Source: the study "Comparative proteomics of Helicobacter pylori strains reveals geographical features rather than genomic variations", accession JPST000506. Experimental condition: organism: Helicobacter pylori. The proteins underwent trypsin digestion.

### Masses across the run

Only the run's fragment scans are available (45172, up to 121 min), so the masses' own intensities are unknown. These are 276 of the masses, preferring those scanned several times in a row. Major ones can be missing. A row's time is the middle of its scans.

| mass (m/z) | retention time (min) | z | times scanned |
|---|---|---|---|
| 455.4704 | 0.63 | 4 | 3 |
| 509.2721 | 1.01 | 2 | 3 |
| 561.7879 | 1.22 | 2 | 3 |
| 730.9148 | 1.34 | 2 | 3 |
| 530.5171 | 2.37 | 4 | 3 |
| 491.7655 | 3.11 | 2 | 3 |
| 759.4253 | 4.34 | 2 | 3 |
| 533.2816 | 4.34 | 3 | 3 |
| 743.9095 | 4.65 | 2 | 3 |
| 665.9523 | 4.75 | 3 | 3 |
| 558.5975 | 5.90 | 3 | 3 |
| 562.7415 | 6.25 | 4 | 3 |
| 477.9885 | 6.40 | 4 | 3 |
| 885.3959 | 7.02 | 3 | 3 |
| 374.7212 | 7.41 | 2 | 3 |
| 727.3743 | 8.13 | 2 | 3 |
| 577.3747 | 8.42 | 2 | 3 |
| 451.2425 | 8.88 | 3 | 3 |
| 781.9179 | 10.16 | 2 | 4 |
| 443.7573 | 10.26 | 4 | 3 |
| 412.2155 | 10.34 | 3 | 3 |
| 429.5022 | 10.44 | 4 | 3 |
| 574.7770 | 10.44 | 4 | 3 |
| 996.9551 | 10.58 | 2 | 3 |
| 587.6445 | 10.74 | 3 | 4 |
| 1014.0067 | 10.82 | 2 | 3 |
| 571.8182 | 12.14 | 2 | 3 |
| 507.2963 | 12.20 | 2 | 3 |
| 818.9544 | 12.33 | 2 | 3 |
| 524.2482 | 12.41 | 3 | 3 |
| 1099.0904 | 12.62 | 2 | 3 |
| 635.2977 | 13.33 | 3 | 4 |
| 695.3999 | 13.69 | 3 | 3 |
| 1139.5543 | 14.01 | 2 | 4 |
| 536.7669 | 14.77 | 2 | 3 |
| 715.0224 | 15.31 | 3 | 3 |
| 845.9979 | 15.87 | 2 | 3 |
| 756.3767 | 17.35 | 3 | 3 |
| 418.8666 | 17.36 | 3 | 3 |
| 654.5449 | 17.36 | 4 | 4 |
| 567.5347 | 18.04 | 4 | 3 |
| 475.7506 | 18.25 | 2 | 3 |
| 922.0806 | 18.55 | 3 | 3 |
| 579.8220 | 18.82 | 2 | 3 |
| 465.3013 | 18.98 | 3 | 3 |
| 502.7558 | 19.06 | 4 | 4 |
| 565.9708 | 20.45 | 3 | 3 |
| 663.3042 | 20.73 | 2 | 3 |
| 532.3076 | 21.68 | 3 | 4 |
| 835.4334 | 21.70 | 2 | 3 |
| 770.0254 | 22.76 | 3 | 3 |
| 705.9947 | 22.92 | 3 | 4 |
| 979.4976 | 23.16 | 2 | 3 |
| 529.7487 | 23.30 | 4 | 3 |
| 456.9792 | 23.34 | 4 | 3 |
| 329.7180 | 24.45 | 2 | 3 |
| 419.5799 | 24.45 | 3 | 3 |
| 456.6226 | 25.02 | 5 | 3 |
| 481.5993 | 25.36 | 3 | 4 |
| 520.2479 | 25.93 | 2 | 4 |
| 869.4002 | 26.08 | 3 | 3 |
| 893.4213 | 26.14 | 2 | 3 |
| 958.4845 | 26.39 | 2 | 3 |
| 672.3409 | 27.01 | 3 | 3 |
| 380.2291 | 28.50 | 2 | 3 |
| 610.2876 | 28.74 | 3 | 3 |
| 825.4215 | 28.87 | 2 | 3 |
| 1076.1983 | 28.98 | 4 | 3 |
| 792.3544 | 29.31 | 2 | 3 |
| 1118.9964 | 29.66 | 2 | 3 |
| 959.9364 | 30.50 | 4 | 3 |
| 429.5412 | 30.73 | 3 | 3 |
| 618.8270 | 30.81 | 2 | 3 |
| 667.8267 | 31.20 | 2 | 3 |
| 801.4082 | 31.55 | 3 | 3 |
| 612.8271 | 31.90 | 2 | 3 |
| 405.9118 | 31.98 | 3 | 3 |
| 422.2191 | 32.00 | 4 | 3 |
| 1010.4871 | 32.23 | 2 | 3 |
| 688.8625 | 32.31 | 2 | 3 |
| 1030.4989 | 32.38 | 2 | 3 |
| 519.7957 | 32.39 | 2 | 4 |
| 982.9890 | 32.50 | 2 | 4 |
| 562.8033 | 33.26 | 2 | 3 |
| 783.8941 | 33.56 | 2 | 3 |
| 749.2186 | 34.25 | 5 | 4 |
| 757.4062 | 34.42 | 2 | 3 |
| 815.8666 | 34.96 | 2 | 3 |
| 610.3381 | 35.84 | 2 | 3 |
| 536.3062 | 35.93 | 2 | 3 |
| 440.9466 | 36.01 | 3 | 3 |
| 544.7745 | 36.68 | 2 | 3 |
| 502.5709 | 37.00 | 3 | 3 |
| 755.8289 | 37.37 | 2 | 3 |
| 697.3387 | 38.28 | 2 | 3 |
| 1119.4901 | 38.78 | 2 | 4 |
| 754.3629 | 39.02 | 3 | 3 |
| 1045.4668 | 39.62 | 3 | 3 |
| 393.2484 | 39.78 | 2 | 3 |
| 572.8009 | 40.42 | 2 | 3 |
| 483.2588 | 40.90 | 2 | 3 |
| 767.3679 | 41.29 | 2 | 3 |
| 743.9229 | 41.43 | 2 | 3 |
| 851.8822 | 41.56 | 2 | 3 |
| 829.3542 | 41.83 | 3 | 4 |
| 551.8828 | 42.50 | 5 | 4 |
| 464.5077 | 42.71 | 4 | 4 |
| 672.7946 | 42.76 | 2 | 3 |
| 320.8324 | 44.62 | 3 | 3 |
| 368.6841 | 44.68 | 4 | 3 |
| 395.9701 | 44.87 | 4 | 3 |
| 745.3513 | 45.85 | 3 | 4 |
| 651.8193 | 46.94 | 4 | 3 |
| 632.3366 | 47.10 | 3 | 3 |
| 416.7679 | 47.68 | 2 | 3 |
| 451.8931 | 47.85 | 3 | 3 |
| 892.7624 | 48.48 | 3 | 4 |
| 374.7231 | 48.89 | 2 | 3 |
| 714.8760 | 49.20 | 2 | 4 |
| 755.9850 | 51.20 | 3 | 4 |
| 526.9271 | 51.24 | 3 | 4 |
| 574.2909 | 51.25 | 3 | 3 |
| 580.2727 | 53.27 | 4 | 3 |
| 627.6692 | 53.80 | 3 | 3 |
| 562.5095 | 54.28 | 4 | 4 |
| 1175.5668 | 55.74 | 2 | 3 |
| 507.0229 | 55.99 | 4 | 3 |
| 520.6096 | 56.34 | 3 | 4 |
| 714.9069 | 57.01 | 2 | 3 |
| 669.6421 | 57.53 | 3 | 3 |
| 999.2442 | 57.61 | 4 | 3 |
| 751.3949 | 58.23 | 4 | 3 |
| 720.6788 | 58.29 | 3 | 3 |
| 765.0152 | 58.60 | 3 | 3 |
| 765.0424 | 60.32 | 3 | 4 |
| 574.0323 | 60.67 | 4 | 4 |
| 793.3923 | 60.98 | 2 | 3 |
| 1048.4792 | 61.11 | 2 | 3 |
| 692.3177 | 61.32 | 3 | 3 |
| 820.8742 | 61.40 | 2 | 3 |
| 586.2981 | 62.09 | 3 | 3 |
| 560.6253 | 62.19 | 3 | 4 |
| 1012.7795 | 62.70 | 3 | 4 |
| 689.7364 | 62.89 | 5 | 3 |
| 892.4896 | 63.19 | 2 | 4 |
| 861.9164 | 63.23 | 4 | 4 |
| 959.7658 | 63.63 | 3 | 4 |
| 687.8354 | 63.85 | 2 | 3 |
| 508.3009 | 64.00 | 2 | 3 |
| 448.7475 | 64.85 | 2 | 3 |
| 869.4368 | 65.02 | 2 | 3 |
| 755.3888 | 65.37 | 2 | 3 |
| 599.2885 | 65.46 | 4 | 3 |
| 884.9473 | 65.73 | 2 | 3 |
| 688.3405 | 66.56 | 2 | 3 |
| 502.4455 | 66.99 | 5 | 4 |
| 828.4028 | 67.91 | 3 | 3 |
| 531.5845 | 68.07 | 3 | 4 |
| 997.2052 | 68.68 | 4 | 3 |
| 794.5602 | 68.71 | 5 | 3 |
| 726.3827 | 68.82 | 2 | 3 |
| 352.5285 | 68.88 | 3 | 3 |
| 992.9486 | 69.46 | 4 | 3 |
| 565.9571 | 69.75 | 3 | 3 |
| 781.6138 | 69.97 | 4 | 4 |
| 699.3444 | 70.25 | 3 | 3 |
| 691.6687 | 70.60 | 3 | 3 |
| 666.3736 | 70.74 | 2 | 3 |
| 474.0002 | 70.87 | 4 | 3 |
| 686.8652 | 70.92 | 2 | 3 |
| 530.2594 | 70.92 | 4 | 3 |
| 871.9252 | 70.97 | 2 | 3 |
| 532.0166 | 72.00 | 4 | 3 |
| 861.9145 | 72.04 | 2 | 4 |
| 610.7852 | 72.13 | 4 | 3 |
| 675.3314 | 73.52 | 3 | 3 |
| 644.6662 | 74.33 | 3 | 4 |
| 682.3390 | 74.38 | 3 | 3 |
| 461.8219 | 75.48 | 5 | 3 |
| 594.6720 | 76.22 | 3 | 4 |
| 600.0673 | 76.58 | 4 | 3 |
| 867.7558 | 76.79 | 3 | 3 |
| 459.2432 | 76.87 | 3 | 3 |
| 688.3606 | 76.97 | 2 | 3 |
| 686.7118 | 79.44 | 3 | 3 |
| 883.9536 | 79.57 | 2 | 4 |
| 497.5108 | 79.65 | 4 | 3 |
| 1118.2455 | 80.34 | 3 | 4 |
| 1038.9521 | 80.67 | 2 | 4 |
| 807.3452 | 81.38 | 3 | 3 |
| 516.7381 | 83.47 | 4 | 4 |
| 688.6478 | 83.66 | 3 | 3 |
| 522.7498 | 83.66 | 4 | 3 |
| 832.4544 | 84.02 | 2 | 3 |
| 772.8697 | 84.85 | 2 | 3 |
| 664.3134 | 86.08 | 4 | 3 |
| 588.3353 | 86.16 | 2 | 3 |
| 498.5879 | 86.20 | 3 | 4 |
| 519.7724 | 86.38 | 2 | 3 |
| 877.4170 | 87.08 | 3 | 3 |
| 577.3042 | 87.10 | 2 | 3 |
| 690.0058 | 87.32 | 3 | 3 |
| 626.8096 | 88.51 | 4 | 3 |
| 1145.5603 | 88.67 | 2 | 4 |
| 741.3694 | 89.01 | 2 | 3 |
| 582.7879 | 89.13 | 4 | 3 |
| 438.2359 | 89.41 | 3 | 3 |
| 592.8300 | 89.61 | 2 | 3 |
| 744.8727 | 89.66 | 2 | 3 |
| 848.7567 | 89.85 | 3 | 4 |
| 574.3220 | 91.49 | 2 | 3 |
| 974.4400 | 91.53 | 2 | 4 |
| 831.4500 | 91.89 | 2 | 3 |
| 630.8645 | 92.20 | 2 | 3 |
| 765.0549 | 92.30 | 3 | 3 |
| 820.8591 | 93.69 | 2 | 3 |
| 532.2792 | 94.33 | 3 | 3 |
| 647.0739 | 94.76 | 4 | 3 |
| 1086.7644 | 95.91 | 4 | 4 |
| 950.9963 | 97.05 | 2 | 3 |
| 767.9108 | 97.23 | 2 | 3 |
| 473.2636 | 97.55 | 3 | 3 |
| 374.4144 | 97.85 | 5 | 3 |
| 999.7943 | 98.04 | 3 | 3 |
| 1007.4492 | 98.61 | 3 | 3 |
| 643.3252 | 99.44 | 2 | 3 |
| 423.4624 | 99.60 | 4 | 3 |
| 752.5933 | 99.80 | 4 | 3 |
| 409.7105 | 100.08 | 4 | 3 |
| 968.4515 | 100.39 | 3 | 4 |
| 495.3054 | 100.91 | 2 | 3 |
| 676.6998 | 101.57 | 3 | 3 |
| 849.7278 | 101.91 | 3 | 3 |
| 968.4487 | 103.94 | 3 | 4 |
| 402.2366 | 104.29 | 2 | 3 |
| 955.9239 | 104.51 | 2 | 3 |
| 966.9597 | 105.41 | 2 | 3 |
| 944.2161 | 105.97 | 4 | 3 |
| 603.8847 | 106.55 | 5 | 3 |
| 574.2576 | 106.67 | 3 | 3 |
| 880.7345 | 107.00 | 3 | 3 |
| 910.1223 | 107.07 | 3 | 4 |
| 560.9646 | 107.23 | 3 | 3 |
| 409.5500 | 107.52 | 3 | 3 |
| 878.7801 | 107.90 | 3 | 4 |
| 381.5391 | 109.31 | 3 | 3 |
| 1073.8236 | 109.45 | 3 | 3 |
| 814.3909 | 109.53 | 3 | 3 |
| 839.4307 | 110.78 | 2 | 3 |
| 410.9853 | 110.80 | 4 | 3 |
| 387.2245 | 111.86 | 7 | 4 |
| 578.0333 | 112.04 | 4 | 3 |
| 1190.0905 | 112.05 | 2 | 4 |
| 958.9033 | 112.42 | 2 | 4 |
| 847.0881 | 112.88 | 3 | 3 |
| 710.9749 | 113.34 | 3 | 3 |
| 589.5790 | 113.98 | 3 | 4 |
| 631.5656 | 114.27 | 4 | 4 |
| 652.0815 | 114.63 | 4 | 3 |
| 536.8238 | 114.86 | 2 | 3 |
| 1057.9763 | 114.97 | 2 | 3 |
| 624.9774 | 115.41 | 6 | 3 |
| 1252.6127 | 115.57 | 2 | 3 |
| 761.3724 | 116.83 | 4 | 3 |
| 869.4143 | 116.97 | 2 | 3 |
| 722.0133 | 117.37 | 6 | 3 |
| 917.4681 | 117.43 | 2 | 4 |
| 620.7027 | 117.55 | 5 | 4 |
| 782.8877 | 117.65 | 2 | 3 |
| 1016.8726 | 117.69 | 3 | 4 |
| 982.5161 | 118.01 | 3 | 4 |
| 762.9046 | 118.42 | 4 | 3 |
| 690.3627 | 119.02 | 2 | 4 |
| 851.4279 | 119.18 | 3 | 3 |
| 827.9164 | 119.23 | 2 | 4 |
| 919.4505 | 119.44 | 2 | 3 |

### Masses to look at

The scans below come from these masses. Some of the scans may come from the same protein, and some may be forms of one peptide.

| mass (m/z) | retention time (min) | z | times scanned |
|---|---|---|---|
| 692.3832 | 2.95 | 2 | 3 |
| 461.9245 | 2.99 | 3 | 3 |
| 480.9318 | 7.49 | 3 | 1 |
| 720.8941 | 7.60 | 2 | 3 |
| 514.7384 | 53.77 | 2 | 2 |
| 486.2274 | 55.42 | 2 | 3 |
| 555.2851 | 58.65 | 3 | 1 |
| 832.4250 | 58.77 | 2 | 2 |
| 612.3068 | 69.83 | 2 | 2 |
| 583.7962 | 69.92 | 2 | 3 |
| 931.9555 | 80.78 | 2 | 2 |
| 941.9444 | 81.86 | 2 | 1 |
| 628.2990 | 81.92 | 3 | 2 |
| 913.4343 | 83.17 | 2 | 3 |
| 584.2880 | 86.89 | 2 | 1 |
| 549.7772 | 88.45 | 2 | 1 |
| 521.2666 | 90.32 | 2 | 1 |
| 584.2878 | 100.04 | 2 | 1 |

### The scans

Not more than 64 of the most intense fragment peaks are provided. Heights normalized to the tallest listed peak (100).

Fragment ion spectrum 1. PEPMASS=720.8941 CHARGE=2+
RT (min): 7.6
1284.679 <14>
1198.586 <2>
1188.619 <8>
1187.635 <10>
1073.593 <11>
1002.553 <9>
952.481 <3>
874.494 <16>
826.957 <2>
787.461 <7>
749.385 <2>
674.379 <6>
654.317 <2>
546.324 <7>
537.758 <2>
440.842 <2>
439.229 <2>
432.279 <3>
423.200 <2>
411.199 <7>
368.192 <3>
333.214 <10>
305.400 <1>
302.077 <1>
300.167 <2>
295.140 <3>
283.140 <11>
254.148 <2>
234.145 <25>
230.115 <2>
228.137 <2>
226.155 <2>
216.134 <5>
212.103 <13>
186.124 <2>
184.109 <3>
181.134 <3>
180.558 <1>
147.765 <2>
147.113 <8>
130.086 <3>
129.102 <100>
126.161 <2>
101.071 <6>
Interpretation: [Carbamidomethyl]-VPNAQSLQNVVSK (prob. 0.90)
Peaks accounted for: imm. Q = 101.071, a1 = 129.102, y1-NH3 = 130.086, y1 = 147.113, internal PN-CO = 184.109, internal PN = 212.103, y2-H2O = 216.134, a2 = 226.155, y2 = 234.145, b2 = 254.148, internal PNA = 283.140, y3 = 333.214, b3 = 368.192, internal PNAQ = 411.199, y4 = 432.279, b4 = 439.229, y5 = 546.324, b6 = 654.317, y6 = 674.379, b7-H2O = 749.385, y7 = 787.461, y8 = 874.494, y9 = 1002.553, y10 = 1073.593, y11 = 1187.635, y12 = 1284.679

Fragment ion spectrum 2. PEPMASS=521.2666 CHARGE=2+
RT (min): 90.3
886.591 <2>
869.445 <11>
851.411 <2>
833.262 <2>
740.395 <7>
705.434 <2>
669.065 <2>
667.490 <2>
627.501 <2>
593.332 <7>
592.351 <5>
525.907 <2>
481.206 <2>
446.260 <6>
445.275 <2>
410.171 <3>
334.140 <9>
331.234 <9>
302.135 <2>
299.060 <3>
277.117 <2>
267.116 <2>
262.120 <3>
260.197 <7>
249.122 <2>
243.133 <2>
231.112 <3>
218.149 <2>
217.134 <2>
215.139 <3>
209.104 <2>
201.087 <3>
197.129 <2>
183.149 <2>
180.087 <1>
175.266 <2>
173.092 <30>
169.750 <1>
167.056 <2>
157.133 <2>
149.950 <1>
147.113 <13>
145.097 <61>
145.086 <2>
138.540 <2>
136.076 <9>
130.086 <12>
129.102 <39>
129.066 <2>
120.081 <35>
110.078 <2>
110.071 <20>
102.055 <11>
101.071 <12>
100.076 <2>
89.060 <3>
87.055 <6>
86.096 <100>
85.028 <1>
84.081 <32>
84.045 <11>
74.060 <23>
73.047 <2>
Interpretation: TAEFFDALK (prob. 0.99)
Peaks accounted for: a1 = 74.060, imm. E-H2O = 84.045, imm. K-NH3 = 84.081, imm. L/I = 86.096, imm. E = 102.055, imm. F = 120.081, y1-H2O = 129.102, y1-NH3 = 130.086, a2 = 145.097, y1 = 147.113, b2 = 173.092, internal AE = 201.087, internal EF-CO = 249.122, y2 = 260.197, internal EF = 277.117, b3 = 302.135, y3 = 331.234, internal FDA = 334.140, internal FFD = 410.171, y4 = 446.260, internal FFDA = 481.206, y5 = 593.332, y6 = 740.395, y7 = 869.445

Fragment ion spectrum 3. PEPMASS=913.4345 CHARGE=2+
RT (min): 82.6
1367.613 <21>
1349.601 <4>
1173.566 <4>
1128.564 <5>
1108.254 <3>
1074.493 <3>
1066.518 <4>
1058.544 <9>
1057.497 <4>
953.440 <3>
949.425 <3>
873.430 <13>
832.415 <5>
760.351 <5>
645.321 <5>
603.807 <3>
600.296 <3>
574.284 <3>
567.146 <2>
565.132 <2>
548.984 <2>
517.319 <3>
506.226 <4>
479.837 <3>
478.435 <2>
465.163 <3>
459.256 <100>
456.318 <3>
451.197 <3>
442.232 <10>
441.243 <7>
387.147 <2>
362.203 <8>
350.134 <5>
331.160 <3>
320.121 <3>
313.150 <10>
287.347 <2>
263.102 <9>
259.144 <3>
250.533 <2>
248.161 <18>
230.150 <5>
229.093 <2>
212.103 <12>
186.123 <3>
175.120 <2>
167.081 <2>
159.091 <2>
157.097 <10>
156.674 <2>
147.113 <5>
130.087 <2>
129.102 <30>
Interpretation: GVFDSFDGKIDADPNTK (prob. 0.99)
Peaks accounted for: a2 = 129.102, y1-NH3 = 130.087, y1 = 147.113, b2 = 157.097, internal GK = 186.123, internal PN = 212.103, y2-H2O = 230.150, y2 = 248.161, internal FD = 263.102, internal PNT = 313.150, internal FDS = 350.134, y3 = 362.203, y4-H2O = 441.243, y4-NH3 = 442.232, y4 = 459.256, internal DSFD = 465.163, b5 = 506.226, y5 = 574.284, y6 = 645.321, y7 = 760.351, y8 = 873.430, b9 = 953.440, y10 = 1058.544, b10 = 1066.518, y11 = 1173.566, b13-H2O = 1349.601, b13 = 1367.613

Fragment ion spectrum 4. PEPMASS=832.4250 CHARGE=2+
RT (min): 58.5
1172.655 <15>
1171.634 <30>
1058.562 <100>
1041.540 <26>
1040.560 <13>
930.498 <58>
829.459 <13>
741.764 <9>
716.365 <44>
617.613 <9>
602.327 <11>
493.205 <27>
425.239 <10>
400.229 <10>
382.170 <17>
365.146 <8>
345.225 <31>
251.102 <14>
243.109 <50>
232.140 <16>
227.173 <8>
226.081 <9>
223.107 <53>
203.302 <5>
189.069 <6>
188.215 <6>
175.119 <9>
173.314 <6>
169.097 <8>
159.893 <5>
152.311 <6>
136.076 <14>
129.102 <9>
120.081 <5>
Interpretation: SYNQIQTINQELGR (prob. 0.99)
Peaks accounted for: imm. Y = 136.076, y1 = 175.119, a2 = 223.107, y2 = 232.140, internal NQ = 243.109, b2 = 251.102, y3 = 345.225, b3 = 365.146, b4 = 493.205, y5 = 602.327, y6 = 716.365, y7 = 829.459, y8 = 930.498, y9-H2O = 1040.560, y9-NH3 = 1041.540, y9 = 1058.562, y10 = 1171.634

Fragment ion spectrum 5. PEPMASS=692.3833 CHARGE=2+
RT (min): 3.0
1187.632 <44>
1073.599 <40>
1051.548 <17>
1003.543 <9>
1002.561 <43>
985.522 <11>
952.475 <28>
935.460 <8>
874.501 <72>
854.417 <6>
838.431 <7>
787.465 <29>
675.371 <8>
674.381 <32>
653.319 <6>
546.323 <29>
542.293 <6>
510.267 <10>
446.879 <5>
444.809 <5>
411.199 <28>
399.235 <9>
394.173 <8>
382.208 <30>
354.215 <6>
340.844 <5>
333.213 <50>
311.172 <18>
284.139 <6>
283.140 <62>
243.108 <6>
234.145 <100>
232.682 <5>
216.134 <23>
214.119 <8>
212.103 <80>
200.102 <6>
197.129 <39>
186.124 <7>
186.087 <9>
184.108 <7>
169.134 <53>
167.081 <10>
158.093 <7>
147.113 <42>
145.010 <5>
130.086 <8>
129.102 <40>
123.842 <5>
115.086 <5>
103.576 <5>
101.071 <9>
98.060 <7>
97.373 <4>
Compared with scan 1, this peptide measures about 57.02 Da lighter. The peaks in common include that scan's y3, y5, y6, y7, y8, y9, y10 and y11. Moved by the same mass: that scan's b2 to 197.129, b3 to 311.172, b4 to 382.208.
Interpretation: VPNAQSLQNVVSK (prob. 0.99)
Peaks accounted for: imm. Q = 101.071, y1-H2O = 129.102, y1-NH3 = 130.086, y1 = 147.113, internal NA-CO = 158.093, a2 = 169.134, internal PN-CO = 184.108, internal NA = 186.087, internal NV-CO = 186.124, b2 = 197.129, internal AQ = 200.102, internal PN = 212.103, internal NV = 214.119, y2-H2O = 216.134, y2 = 234.145, internal QN = 243.108, internal PNA = 283.140, b3 = 311.172, y3 = 333.213, a4 = 354.215, b4 = 382.208, internal PNAQ = 411.199, b5 = 510.267, y5 = 546.323, y6 = 674.381, y7 = 787.465, b8 = 838.431, y8 = 874.501, b9-NH3 = 935.460, b9 = 952.475, y9-NH3 = 985.522, y9 = 1002.561, b10 = 1051.548, y10 = 1073.599, y11 = 1187.632

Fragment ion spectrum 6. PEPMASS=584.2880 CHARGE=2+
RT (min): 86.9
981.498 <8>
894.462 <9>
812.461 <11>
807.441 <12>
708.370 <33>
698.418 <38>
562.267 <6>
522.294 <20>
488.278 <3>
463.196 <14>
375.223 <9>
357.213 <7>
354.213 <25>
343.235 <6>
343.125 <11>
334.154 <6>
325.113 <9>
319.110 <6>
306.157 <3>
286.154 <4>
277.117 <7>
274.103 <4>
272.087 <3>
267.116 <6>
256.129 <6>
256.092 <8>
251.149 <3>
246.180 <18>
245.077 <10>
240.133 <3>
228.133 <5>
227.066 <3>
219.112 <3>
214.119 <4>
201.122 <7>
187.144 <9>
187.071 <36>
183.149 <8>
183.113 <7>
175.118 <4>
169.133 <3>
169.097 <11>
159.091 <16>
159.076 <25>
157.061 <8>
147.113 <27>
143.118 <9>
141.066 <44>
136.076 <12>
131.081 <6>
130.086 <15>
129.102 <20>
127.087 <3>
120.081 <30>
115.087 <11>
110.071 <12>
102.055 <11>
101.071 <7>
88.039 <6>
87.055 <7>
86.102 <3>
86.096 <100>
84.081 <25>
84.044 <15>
Interpretation: AN[Deamidated]SSVWFEVK (prob. 0.98)
Peaks accounted for: imm. E-H2O = 84.044, imm. K-NH3 = 84.081, imm. E = 102.055, imm. F = 120.081, y1-H2O = 129.102, y1-NH3 = 130.086, y1 = 147.113, a2 = 159.076, imm. W = 159.091, b2 = 187.071, y2 = 246.180, b3-H2O = 256.092, b3 = 274.103, b4-H2O = 343.125, y3-H2O = 357.213, y3 = 375.223, internal WFE = 463.196, y4 = 522.294, internal VWFE = 562.267, y5 = 708.370, y6 = 807.441, y7 = 894.462, y8 = 981.498

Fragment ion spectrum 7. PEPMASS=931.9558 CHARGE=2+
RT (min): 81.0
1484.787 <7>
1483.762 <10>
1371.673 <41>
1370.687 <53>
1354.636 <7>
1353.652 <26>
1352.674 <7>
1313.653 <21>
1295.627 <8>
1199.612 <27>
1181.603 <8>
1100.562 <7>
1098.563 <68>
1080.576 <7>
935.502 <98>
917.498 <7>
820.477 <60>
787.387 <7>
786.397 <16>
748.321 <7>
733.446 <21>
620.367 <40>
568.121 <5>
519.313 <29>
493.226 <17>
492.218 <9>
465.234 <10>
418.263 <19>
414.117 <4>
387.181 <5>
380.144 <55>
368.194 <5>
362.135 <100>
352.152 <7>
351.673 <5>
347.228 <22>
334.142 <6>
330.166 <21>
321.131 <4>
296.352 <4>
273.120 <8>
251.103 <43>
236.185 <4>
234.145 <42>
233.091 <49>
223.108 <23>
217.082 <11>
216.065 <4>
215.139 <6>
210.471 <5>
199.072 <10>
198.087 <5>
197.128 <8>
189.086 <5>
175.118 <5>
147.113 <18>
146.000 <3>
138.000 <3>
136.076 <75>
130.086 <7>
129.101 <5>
Interpretation: YSELGNTYN[Deamidated]SITTALSK (prob. 0.99)
Peaks accounted for: y1-H2O = 129.101, y1-NH3 = 130.086, imm. Y = 136.076, y1 = 147.113, internal SE-CO = 189.086, internal IT-H2O = 197.128, internal SE-H2O = 199.072, internal IT = 215.139, internal SE = 217.082, a2 = 223.108, b2-H2O = 233.091, y2 = 234.145, b2 = 251.103, internal GNT = 273.120, internal SEL = 330.166, y3 = 347.228, a3 = 352.152, b3-H2O = 362.135, b3 = 380.144, y4 = 418.263, a4 = 465.234, b4 = 493.226, y5 = 519.313, y6 = 620.367, y7 = 733.446, b7-NH3 = 748.321, y8 = 820.477, y9-H2O = 917.498, y9 = 935.502, y10 = 1098.563, y11-H2O = 1181.603, y11 = 1199.612, y12 = 1313.653, y13-H2O = 1352.674, y13-NH3 = 1353.652, y13 = 1370.687, y14 = 1483.762

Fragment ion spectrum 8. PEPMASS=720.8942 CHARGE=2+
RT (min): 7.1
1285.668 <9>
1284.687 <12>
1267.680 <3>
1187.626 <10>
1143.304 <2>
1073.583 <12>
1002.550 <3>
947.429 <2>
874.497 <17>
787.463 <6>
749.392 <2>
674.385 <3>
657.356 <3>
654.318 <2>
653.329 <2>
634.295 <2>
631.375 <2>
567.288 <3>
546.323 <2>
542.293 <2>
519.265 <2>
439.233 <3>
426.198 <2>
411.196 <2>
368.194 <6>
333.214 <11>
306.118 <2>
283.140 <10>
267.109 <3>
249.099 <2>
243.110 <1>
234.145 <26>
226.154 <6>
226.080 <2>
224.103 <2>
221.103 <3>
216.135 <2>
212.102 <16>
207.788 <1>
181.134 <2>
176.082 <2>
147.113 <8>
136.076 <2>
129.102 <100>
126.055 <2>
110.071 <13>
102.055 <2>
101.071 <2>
Same precursor as scan 1. The peaks in common include scan 1's y5, y6, y7, y8, y9, y10, y11 and y12.
Interpretation: [Carbamidomethyl]-VPNAQSLQNVVSK (prob. 0.90)
Peaks accounted for: imm. Q = 101.071, a1 = 129.102, y1 = 147.113, internal PN = 212.102, y2-H2O = 216.135, a2 = 226.154, y2 = 234.145, internal QN = 243.110, internal PNA = 283.140, y3 = 333.214, b3 = 368.194, internal PNAQ = 411.196, b4 = 439.233, y5 = 546.323, b5 = 567.288, b6 = 654.318, y6-NH3 = 657.356, y6 = 674.385, b7-H2O = 749.392, y7 = 787.463, y8 = 874.497, y9 = 1002.550, y10 = 1073.583, y11 = 1187.626, y12-NH3 = 1267.680, y12 = 1284.687

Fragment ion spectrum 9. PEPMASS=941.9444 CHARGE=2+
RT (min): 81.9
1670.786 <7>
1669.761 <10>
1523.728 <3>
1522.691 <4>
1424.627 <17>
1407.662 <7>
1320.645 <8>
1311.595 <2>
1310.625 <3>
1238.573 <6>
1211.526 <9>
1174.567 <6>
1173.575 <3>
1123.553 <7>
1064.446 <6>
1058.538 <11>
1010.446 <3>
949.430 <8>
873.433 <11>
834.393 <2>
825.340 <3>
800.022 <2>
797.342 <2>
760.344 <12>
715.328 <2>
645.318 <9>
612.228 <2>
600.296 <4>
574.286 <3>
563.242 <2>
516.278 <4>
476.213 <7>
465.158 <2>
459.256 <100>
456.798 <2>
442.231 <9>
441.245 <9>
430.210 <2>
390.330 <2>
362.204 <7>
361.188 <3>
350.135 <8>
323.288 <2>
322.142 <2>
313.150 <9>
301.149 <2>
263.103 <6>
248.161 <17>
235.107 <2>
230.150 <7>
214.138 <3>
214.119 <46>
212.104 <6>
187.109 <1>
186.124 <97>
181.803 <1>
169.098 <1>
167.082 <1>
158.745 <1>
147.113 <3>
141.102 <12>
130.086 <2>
Against scan 3, this peptide measures about 57.02 Da heavier. Recurring here: that scan's y3, y4, y5, y6, y7, y8, y10 and y11. Shifted by that mass: scan 3's b2 to 214.119, b5 to 563.242, b9 to 1010.446, b10 to 1123.553, b13 to 1424.627.
Interpretation: [Carbamidomethyl]-GVFDSFDGKIDADPNTK (prob. 0.75); or something else (prob. 0.25)
Peaks accounted for: y1-NH3 = 130.086, y1 = 147.113, a2 = 186.124, internal PN = 212.104, b2 = 214.119, y2-H2O = 230.150, internal SF = 235.107, y2 = 248.161, internal FD = 263.103, internal DGK = 301.149, internal PNT = 313.150, internal FDS = 350.135, b3 = 361.188, y3 = 362.204, y4-H2O = 441.245, y4-NH3 = 442.231, y4 = 459.256, internal DSFD = 465.158, b4 = 476.213, b5 = 563.242, y5 = 574.286, y6 = 645.318, y7 = 760.344, a7 = 797.342, b7 = 825.340, y8 = 873.433, b9 = 1010.446, y10 = 1058.538, b10 = 1123.553, y11 = 1173.575, b11 = 1238.573, y12 = 1320.645, y13 = 1407.662, b13 = 1424.627, y14 = 1522.691, y15 = 1669.761

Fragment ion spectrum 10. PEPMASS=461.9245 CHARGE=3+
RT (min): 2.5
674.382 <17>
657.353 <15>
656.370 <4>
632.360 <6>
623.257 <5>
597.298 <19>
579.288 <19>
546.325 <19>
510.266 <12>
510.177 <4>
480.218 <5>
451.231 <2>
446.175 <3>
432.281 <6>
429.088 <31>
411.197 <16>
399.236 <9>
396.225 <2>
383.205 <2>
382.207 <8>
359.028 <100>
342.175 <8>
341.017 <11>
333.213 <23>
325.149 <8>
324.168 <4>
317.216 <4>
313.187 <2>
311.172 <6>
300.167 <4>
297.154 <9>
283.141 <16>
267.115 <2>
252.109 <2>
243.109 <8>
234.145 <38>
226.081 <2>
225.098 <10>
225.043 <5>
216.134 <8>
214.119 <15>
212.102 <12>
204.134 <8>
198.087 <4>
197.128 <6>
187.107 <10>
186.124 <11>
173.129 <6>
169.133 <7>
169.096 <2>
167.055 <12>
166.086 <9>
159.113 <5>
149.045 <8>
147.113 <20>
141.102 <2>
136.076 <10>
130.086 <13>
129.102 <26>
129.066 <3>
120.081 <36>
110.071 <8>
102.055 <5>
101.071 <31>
Same neutral mass as scan 5, at another charge and at about the same time. Shared peaks include that scan's b3, b4, b5, y1, y2, y3, y5 and y6.
Interpretation: VPNAQSLQNVVSK (prob. 0.99)
Peaks accounted for: imm. Q = 101.071, y1-H2O = 129.102, y1-NH3 = 130.086, y1 = 147.113, a2 = 169.133, b2 = 197.128, y2-H2O = 216.134, y2 = 234.145, internal PNA = 283.141, b3 = 311.172, internal NVV = 313.187, y3 = 333.213, internal QNV = 342.175, b4 = 382.207, internal PNAQ = 411.197, y4 = 432.281, b5 = 510.266, y5 = 546.325, b6-H2O = 579.288, b6 = 597.298, y6-H2O = 656.370, y6-NH3 = 657.353, y6 = 674.382

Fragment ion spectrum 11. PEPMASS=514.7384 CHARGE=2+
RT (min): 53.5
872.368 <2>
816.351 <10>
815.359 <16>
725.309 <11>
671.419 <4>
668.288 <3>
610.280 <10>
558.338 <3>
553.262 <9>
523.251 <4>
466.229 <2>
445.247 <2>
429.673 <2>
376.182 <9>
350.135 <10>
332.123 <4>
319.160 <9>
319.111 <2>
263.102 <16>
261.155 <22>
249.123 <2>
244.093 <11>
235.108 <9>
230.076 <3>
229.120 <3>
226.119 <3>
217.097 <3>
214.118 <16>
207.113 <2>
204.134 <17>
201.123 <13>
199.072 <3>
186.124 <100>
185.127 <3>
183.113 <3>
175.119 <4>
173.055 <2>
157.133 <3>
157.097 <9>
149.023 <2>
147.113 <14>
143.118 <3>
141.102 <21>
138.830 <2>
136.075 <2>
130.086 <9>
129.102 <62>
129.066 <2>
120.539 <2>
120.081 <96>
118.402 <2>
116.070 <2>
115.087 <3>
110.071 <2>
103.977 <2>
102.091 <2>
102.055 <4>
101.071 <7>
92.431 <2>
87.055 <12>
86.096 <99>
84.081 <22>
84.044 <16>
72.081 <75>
Interpretation: [Carbamidomethyl]-GVFDSFDGK (prob. 0.75); or something else (prob. 0.25)
Peaks accounted for: imm. V = 72.081, imm. K-NH3 = 84.081, a1 = 87.055, imm. F = 120.081, y1-H2O = 129.102, y1-NH3 = 130.086, y1 = 147.113, internal DG = 173.055, a2 = 186.124, y2 = 204.134, internal SF-CO = 207.113, b2 = 214.118, internal SF-H2O = 217.097, internal SF = 235.108, internal FD = 263.102, y3 = 319.160, internal FDS-H2O = 332.123, internal FDS = 350.135, y4 = 466.229, y5 = 553.262, y6 = 668.288, y7 = 815.359

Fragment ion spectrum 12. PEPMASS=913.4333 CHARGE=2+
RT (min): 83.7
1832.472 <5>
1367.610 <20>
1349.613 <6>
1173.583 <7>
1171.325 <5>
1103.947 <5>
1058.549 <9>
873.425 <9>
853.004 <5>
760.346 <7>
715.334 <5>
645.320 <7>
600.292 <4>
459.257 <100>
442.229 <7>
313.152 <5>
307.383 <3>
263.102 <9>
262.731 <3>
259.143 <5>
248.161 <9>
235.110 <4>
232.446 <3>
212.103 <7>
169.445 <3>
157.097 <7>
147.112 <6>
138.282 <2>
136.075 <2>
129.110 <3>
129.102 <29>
The same precursor as scan 3. Recurring here: scan 3's y1, y2, y4, y6, y7, y8, y10 and y11.
Interpretation: GVFDSFDGKIDADPNTK (prob. 0.99)
Peaks accounted for: a2 = 129.102, y1 = 147.112, b2 = 157.097, internal PN = 212.103, internal SF = 235.110, y2 = 248.161, internal FD = 263.102, internal PNT = 313.152, y4-NH3 = 442.229, y4 = 459.257, y6 = 645.320, y7 = 760.346, y8 = 873.425, y10 = 1058.549, y11 = 1173.583, b13 = 1367.610

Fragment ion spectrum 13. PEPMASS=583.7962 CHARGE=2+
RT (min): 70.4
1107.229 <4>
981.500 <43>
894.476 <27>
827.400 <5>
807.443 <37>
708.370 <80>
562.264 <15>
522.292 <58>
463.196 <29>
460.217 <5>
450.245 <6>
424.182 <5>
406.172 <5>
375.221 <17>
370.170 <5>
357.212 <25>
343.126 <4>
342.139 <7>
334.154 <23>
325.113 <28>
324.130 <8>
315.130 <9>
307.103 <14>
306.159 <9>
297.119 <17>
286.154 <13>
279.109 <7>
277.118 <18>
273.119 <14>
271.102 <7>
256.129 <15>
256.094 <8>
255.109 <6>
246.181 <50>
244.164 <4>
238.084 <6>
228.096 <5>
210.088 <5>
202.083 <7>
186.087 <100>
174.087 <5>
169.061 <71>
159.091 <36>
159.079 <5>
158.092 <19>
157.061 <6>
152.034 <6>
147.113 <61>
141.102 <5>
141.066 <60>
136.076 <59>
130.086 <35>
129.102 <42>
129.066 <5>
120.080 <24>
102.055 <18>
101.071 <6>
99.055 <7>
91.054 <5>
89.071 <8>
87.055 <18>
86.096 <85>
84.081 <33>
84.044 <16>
Compared with scan 6, this peptide measures about 0.98 Da lighter. Recurring here: that scan's y1, y2, y3, y4, y5, y6, y7 and y8. Moved by the same mass: scan 6's b2 to 186.087, b3 to 273.119.
Interpretation: ANSSVWFEVK (prob. 0.99)
Peaks accounted for: imm. E-H2O = 84.044, imm. K-NH3 = 84.081, imm. N = 87.055, imm. E = 102.055, imm. F = 120.080, y1-H2O = 129.102, y1-NH3 = 130.086, y1 = 147.113, a2 = 158.092, imm. W = 159.091, b2-NH3 = 169.061, internal NS-CO = 174.087, b2 = 186.087, internal NS = 202.083, y2 = 246.181, b3-H2O = 255.109, b3-NH3 = 256.094, b3 = 273.119, internal FE = 277.118, internal VW = 286.154, internal WF-CO = 306.159, internal WF = 334.154, b4-H2O = 342.139, b4-NH3 = 343.126, y3-H2O = 357.212, y3 = 375.221, internal SSVW = 460.217, internal WFE = 463.196, y4 = 522.292, internal VWFE = 562.264, y5 = 708.370, y6 = 807.443, y7 = 894.476, y8 = 981.500

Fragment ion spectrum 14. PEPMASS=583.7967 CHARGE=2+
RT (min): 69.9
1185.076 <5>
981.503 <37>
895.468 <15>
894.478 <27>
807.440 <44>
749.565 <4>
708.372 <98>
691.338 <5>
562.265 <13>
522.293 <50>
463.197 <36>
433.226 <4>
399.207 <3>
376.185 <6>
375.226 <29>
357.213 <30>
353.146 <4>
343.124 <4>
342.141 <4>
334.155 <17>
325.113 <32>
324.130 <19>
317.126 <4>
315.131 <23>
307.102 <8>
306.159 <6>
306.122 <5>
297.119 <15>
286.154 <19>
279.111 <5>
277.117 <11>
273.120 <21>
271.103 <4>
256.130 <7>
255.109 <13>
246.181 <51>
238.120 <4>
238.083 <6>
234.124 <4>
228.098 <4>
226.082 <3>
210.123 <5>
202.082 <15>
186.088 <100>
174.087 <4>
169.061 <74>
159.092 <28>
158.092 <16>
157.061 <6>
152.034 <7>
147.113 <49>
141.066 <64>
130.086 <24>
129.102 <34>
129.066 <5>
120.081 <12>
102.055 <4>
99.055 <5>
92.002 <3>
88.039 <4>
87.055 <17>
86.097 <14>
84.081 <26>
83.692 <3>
Same precursor as scan 13. Recurring here: that scan's y1, y2, y3, y4, y5, y6, y7 and y8.
Interpretation: ANSSVWFEVK (prob. 0.99)
Peaks accounted for: imm. K-NH3 = 84.081, imm. N = 87.055, imm. E = 102.055, imm. F = 120.081, y1-H2O = 129.102, y1-NH3 = 130.086, y1 = 147.113, a2 = 158.092, imm. W = 159.092, b2-NH3 = 169.061, internal NS-CO = 174.087, b2 = 186.088, internal NS = 202.082, y2 = 246.181, b3-H2O = 255.109, b3 = 273.120, internal FE = 277.117, internal VW = 286.154, internal WF-CO = 306.159, internal WF = 334.155, b4-H2O = 342.141, b4-NH3 = 343.124, y3-H2O = 357.213, y3 = 375.226, internal FEV = 376.185, internal VWF = 433.226, internal WFE = 463.197, y4 = 522.293, internal VWFE = 562.265, y5 = 708.372, y6 = 807.440, y7 = 894.478, y8 = 981.503

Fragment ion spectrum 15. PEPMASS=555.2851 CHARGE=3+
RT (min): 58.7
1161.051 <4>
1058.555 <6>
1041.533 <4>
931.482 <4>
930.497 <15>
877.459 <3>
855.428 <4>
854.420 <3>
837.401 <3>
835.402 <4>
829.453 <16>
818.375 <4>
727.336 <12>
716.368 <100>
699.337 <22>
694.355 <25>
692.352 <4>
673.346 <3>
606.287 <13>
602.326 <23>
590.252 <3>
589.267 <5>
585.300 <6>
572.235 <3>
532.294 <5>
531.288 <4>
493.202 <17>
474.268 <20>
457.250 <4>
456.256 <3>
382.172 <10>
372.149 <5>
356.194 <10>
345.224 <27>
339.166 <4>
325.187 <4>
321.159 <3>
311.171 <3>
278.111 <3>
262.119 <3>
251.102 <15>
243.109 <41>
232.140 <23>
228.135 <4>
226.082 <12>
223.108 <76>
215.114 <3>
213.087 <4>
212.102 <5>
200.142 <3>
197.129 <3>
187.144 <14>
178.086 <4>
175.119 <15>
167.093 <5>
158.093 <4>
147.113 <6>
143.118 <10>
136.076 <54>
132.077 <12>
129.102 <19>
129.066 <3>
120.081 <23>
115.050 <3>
Same neutral mass as scan 4, in a different charge state and at about the same time. Recurring here: scan 4's y1, y2, y3, y5, y6, y7, y8 and y9.
Interpretation: SYNQIQTINQELGR (prob. 0.99)
Peaks accounted for: imm. Y = 136.076, y1-NH3 = 158.093, y1 = 175.119, y2-NH3 = 215.114, a2 = 223.108, internal IN = 228.135, y2 = 232.140, internal NQ = 243.109, b2 = 251.102, internal YN = 278.111, y3 = 345.224, internal NQI = 356.194, internal NQE = 372.149, y4-H2O = 456.256, y4 = 474.268, b4 = 493.202, y5-NH3 = 585.300, b5-NH3 = 589.267, y5 = 602.326, b5 = 606.287, y6-NH3 = 699.337, y6 = 716.368, b7-NH3 = 818.375, y7 = 829.453, y8 = 930.497, y9-NH3 = 1041.533, y9 = 1058.555

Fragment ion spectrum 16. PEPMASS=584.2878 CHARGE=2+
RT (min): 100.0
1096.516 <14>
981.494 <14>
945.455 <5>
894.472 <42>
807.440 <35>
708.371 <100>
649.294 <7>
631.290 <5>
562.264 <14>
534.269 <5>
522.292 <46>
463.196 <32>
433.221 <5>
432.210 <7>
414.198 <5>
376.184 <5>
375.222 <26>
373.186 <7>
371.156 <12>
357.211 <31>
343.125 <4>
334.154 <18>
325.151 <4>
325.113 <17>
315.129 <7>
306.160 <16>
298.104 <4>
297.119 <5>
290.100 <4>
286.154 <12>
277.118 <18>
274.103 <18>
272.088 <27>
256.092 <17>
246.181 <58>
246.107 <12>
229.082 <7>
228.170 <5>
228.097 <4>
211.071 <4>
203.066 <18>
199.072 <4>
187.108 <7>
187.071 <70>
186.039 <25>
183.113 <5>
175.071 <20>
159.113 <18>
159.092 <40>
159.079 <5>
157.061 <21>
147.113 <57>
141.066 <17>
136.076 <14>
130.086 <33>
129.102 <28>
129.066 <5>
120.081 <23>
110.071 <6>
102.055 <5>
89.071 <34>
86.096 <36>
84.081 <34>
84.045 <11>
Same precursor as scan 6, but 13 min later. Recurring here: that scan's b3, y1, y2, y3, y4, y5, y6 and y7.
Interpretation: AN[Deamidated]SSVWFEVK (prob. 0.98)
Peaks accounted for: imm. E-H2O = 84.045, imm. K-NH3 = 84.081, imm. E = 102.055, imm. F = 120.081, y1-H2O = 129.102, y1-NH3 = 130.086, y1 = 147.113, internal SS-H2O = 157.061, a2 = 159.079, imm. W = 159.092, internal SV-CO = 159.113, internal SS = 175.071, b2 = 187.071, internal SV = 187.108, internal N[Deamidated]S = 203.066, y2-H2O = 228.170, a3 = 246.107, y2 = 246.181, b3-H2O = 256.092, internal N[Deamidated]SS-H2O = 272.088, b3 = 274.103, internal FE = 277.118, internal VW = 286.154, internal N[Deamidated]SS = 290.100, internal WF-CO = 306.160, internal WF = 334.154, b4-H2O = 343.125, y3-H2O = 357.211, internal SVW = 373.186, y3 = 375.222, internal FEV = 376.184, internal VWF = 433.221, internal WFE = 463.196, y4 = 522.292, internal VWFE = 562.264, y5 = 708.371, y6 = 807.440, y7 = 894.472

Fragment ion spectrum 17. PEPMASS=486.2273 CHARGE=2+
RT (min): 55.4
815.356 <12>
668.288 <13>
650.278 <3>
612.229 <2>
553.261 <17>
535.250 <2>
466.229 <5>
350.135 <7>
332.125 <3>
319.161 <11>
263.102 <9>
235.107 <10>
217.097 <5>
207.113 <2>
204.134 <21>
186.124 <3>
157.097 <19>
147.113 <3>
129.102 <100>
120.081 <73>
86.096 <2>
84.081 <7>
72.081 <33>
Compared with scan 12, the neutral mass is about 854.41 Da lighter. Recurring here: scan 12's b2 and y1. Shifted by that mass: that scan's y10 to 204.134 (y2 here).
Interpretation: GVFDSFDGK (prob. 0.99)
Peaks accounted for: imm. V = 72.081, imm. K-NH3 = 84.081, imm. F = 120.081, a2 = 129.102, y1 = 147.113, b2 = 157.097, y2-H2O = 186.124, y2 = 204.134, internal SF-CO = 207.113, internal SF-H2O = 217.097, internal SF = 235.107, internal FD = 263.102, y3 = 319.161, internal FDS-H2O = 332.125, internal FDS = 350.135, y4 = 466.229, y5-H2O = 535.250, y5 = 553.261, y6-H2O = 650.278, y6 = 668.288, y7 = 815.356

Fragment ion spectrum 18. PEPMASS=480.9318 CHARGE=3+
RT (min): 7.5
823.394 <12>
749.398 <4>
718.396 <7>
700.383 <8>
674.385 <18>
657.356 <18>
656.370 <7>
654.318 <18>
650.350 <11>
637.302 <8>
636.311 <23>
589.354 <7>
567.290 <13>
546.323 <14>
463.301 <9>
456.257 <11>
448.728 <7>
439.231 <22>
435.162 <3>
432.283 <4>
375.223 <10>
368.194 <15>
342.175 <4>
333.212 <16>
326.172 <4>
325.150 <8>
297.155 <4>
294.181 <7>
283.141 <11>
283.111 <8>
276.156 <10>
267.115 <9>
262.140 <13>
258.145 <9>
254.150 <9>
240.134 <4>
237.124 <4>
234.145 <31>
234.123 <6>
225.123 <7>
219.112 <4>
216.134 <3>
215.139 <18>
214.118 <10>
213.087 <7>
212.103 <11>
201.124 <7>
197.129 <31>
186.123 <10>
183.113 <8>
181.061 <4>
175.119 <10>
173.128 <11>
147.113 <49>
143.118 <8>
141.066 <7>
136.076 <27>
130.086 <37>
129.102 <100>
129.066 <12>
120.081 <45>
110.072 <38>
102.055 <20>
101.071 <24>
The same neutral mass as scan 1, in a different charge state and at about the same time. The peaks in common include that scan's b4, b6, y1, y2, y3, y4, y5 and y6.
Interpretation: [Carbamidomethyl]-VPNAQSLQNVVSK (prob. 0.75); or something else (prob. 0.25)
Peaks accounted for: imm. Q = 101.071, a1 = 129.102, y1-NH3 = 130.086, y1 = 147.113, internal SL-CO = 173.128, internal SL-H2O = 183.113, internal NV-CO = 186.123, internal SL = 201.124, internal PN = 212.103, internal NV = 214.118, y2-H2O = 216.134, y2 = 234.145, b2 = 254.150, internal PNA = 283.141, y3 = 333.212, internal QNV = 342.175, b3 = 368.194, y4 = 432.283, b4 = 439.231, y5 = 546.323, b5 = 567.290, b6-H2O = 636.311, b6-NH3 = 637.302, b6 = 654.318, y6-H2O = 656.370, y6-NH3 = 657.356, y6 = 674.385, b7-H2O = 749.398

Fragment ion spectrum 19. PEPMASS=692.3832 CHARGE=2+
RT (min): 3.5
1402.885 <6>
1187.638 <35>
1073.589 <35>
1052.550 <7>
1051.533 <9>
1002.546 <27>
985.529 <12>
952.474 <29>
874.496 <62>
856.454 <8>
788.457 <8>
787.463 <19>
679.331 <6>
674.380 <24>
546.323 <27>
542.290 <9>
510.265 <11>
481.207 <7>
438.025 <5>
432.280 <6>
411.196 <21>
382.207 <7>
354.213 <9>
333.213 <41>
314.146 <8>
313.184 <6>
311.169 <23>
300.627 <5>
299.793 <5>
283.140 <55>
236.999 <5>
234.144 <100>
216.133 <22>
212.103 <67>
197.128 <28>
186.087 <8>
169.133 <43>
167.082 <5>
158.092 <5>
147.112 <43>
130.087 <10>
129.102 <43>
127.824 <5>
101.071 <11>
The same neutral mass as scan 10, in a different charge state. Shared peaks include that scan's b4, b5, y1, y2, y3, y4, y5 and y6.
Interpretation: VPNAQSLQNVVSK (prob. 0.99)
Peaks accounted for: imm. Q = 101.071, y1-H2O = 129.102, y1-NH3 = 130.087, y1 = 147.112, internal NA-CO = 158.092, a2 = 169.133, internal NA = 186.087, b2 = 197.128, internal PN = 212.103, y2-H2O = 216.133, y2 = 234.144, internal PNA = 283.140, b3 = 311.169, internal NVV = 313.184, internal NAQ = 314.146, y3 = 333.213, a4 = 354.213, b4 = 382.207, internal PNAQ = 411.196, y4 = 432.280, b5 = 510.265, y5 = 546.323, y6 = 674.380, y7 = 787.463, y8 = 874.496, b9 = 952.474, y9-NH3 = 985.529, y9 = 1002.546, y10 = 1073.589, y11 = 1187.638

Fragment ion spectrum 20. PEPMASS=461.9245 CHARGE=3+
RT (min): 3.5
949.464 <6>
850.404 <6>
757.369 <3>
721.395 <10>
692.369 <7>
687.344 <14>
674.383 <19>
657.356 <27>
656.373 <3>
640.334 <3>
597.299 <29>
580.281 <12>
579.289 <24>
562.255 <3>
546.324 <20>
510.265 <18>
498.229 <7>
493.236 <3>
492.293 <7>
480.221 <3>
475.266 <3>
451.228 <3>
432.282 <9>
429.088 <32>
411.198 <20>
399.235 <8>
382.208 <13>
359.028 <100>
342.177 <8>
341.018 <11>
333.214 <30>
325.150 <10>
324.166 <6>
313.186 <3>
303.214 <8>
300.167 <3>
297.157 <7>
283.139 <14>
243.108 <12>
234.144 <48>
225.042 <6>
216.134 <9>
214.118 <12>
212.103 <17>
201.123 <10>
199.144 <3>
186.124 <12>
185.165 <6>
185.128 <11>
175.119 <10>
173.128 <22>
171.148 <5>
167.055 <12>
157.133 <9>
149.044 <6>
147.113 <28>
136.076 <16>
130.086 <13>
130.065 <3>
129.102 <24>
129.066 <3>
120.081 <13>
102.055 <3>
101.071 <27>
The same precursor as scan 10. Recurring here: that scan's b5, b6, y1, y2, y3, y4, y5 and y6.
Interpretation: VPNAQSLQNVVSK (prob. 0.99)
Peaks accounted for: imm. Q = 101.071, y1-H2O = 129.102, y1-NH3 = 130.086, y1 = 147.113, y2-H2O = 216.134, y2 = 234.144, internal PNA = 283.139, internal NVV = 313.186, y3 = 333.214, internal QNV = 342.177, b4 = 382.208, internal PNAQ = 411.198, y4 = 432.282, b5-NH3 = 493.236, internal PNAQS = 498.229, b5 = 510.265, y5 = 546.324, b6-H2O = 579.289, b6 = 597.299, y6-H2O = 656.373, y6-NH3 = 657.356, y6 = 674.383, b7-H2O = 692.369

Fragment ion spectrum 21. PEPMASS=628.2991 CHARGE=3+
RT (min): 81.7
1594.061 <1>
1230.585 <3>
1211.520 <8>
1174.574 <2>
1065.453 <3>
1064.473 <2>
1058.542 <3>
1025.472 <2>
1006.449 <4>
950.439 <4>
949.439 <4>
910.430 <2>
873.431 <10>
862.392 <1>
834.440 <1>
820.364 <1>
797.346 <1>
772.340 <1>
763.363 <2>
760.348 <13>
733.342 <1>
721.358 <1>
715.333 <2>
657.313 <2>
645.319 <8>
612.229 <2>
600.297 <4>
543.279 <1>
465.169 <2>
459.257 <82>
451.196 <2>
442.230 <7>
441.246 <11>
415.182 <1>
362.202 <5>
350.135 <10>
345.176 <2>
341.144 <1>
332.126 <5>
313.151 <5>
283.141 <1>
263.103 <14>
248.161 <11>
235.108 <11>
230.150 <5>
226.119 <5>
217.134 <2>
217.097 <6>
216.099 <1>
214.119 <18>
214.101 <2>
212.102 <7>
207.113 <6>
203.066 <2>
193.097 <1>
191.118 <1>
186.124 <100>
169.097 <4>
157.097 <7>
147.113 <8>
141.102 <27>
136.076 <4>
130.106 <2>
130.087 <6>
Relative to scan 3, this peptide measures about 57.02 Da heavier. The peaks in common include that scan's y1, y2, y3, y4, y6, y7, y8 and y10. Shifted by that mass: scan 3's b2 to 214.119.
Interpretation: [Carbamidomethyl]-GVFDSFDGKIDADPNTK (prob. 0.60); or GVFDSFDGK[Carbamidomethyl]IDADPNTK (prob. 0.05); or GVFDSFD[Carbamidomethyl]GKIDADPNTK (prob. 0.05); or something else (prob. 0.30)
The fragments leave the site open.
Peaks accounted for under the best match: y1-NH3 = 130.087, y1 = 147.113, a2 = 186.124, internal DS = 203.066, internal SF-CO = 207.113, internal PN = 212.102, b2 = 214.119, internal NT = 216.099, internal SF-H2O = 217.097, y2-H2O = 230.150, internal SF = 235.108, y2 = 248.161, internal FD = 263.103, internal PNT = 313.151, internal FDS-H2O = 332.126, y3-NH3 = 345.176, internal FDS = 350.135, y3 = 362.202, internal IDAD = 415.182, y4-H2O = 441.246, y4-NH3 = 442.230, y4 = 459.257, y6 = 645.319, y7 = 760.348, y8 = 873.431, y10 = 1058.542

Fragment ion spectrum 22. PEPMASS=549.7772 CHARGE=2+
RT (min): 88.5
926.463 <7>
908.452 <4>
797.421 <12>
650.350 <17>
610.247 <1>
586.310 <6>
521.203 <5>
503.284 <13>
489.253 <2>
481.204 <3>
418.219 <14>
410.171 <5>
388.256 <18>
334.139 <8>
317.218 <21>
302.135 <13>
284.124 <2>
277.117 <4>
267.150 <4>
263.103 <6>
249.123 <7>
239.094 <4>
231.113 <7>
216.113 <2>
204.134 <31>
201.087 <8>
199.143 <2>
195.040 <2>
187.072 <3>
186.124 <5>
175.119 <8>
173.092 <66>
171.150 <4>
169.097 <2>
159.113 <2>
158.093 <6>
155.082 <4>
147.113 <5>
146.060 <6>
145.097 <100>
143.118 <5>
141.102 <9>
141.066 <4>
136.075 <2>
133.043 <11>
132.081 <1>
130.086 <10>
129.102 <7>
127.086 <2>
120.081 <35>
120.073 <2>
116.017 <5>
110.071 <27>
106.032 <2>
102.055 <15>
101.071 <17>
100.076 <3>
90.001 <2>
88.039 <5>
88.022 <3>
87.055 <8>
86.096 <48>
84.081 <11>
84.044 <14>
Interpretation: unknown

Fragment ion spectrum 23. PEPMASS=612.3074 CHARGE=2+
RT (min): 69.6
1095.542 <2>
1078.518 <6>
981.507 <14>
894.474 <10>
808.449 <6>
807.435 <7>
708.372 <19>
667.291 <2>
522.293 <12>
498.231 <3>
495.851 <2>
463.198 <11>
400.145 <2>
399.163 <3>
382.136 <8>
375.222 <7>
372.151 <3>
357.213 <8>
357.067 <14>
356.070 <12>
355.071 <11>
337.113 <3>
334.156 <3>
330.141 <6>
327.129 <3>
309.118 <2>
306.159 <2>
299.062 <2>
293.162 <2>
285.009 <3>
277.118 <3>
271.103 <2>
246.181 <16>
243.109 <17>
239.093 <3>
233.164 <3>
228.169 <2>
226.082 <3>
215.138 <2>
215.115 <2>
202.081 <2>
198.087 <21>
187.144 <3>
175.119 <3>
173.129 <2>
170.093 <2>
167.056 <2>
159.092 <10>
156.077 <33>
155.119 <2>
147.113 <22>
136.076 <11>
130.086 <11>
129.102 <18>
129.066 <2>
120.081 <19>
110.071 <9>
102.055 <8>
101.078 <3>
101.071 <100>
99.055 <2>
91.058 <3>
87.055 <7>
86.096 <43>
Relative to scan 14, this peptide measures about 57.02 Da heavier. The peaks in common include scan 14's y1, y2, y3, y4, y5, y6, y7 and y8. Moved by the same mass: that scan's b2 to 243.109, b3 to 330.141.
Interpretation: [Carbamidomethyl]-ANSSVWFEVK (prob. 0.85); or something else (prob. 0.15)
Peaks accounted for: imm. N = 87.055, a1 = 101.071, imm. E = 102.055, imm. F = 120.081, b1 = 129.066, y1-H2O = 129.102, y1-NH3 = 130.086, y1 = 147.113, imm. W = 159.092, internal NS = 202.081, a2 = 215.115, b2-NH3 = 226.082, y2-H2O = 228.169, b2 = 243.109, y2 = 246.181, internal FE = 277.118, internal WF-CO = 306.159, b3 = 330.141, internal WF = 334.156, y3-H2O = 357.213, y3 = 375.222, b4-H2O = 399.163, b4-NH3 = 400.145, internal WFE = 463.198, b5-H2O = 498.231, y4 = 522.293, y5 = 708.372, y6 = 807.435, y7 = 894.474, y8 = 981.507, y9-NH3 = 1078.518, y9 = 1095.542

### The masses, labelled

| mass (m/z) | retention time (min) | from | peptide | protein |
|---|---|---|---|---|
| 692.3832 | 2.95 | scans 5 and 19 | VPNAQSLQNVVSK | babB |
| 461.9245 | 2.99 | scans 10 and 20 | VPNAQSLQNVVSK | babB |
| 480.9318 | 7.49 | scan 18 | [Carbamidomethyl]-VPNAQSLQNVVSK (uncertain) | babB, if the peptide is right |
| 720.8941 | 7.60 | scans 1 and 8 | [Carbamidomethyl]-VPNAQSLQNVVSK | babB |
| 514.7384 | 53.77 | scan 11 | [Carbamidomethyl]-GVFDSFDGK (uncertain) | Polyisoprenoid-binding protein (A0A0J8GYW4), if the peptide is right |
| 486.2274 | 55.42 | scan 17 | GVFDSFDGK | Polyisoprenoid-binding protein (A0A0J8GYW4) |
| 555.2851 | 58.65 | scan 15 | SYNQIQTINQELGR | babB |
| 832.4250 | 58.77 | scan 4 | SYNQIQTINQELGR | babB |
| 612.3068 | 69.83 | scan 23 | [Carbamidomethyl]-ANSSVWFEVK | Polyisoprenoid-binding protein (A0A0J8GYW4) |
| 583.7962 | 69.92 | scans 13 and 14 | ANSSVWFEVK | Polyisoprenoid-binding protein (A0A0J8GYW4) |
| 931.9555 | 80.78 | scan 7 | YSELGNTYN[Deamidated]SITTALSK | babB |
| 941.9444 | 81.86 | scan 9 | [Carbamidomethyl]-GVFDSFDGKIDADPNTK (uncertain) | Polyisoprenoid-binding protein (A0A0J8GYW4), if the peptide is right |
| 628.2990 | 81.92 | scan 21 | [Carbamidomethyl]-GVFDSFDGKIDADPNTK (uncertain) | Polyisoprenoid-binding protein (A0A0J8GYW4), if the peptide is right |
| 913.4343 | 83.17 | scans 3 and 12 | GVFDSFDGKIDADPNTK | Polyisoprenoid-binding protein (A0A0J8GYW4) |
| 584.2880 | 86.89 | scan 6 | AN[Deamidated]SSVWFEVK | Polyisoprenoid-binding protein (A0A0J8GYW4) |
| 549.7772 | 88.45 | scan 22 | not assigned | - |
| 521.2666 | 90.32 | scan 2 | TAEFFDALK | Polyisoprenoid-binding protein (A0A0J8GYW4) |
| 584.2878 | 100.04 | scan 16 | AN[Deamidated]SSVWFEVK | Polyisoprenoid-binding protein (A0A0J8GYW4) |

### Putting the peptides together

- Scans 1, 4, 5, 7, 8, 10, 15, 19 and 20: 3 peptides of Adhesin-binding fucosylated histo-blood group antigen (babB, Q7WV74). These scans cover residues 486-515 and 535-548 of its 736 residues. Scan 18 may belong here too.
- Scans 2, 3, 6, 12, 13, 14, 16, 17 and 23: 4 peptides of Polyisoprenoid-binding protein (HK440_07125, A0A0J8GYW4). These scans cover residues 25-34, 43-59 and 86-94 of its 182 residues. Scans 9, 11 and 21 may belong here too.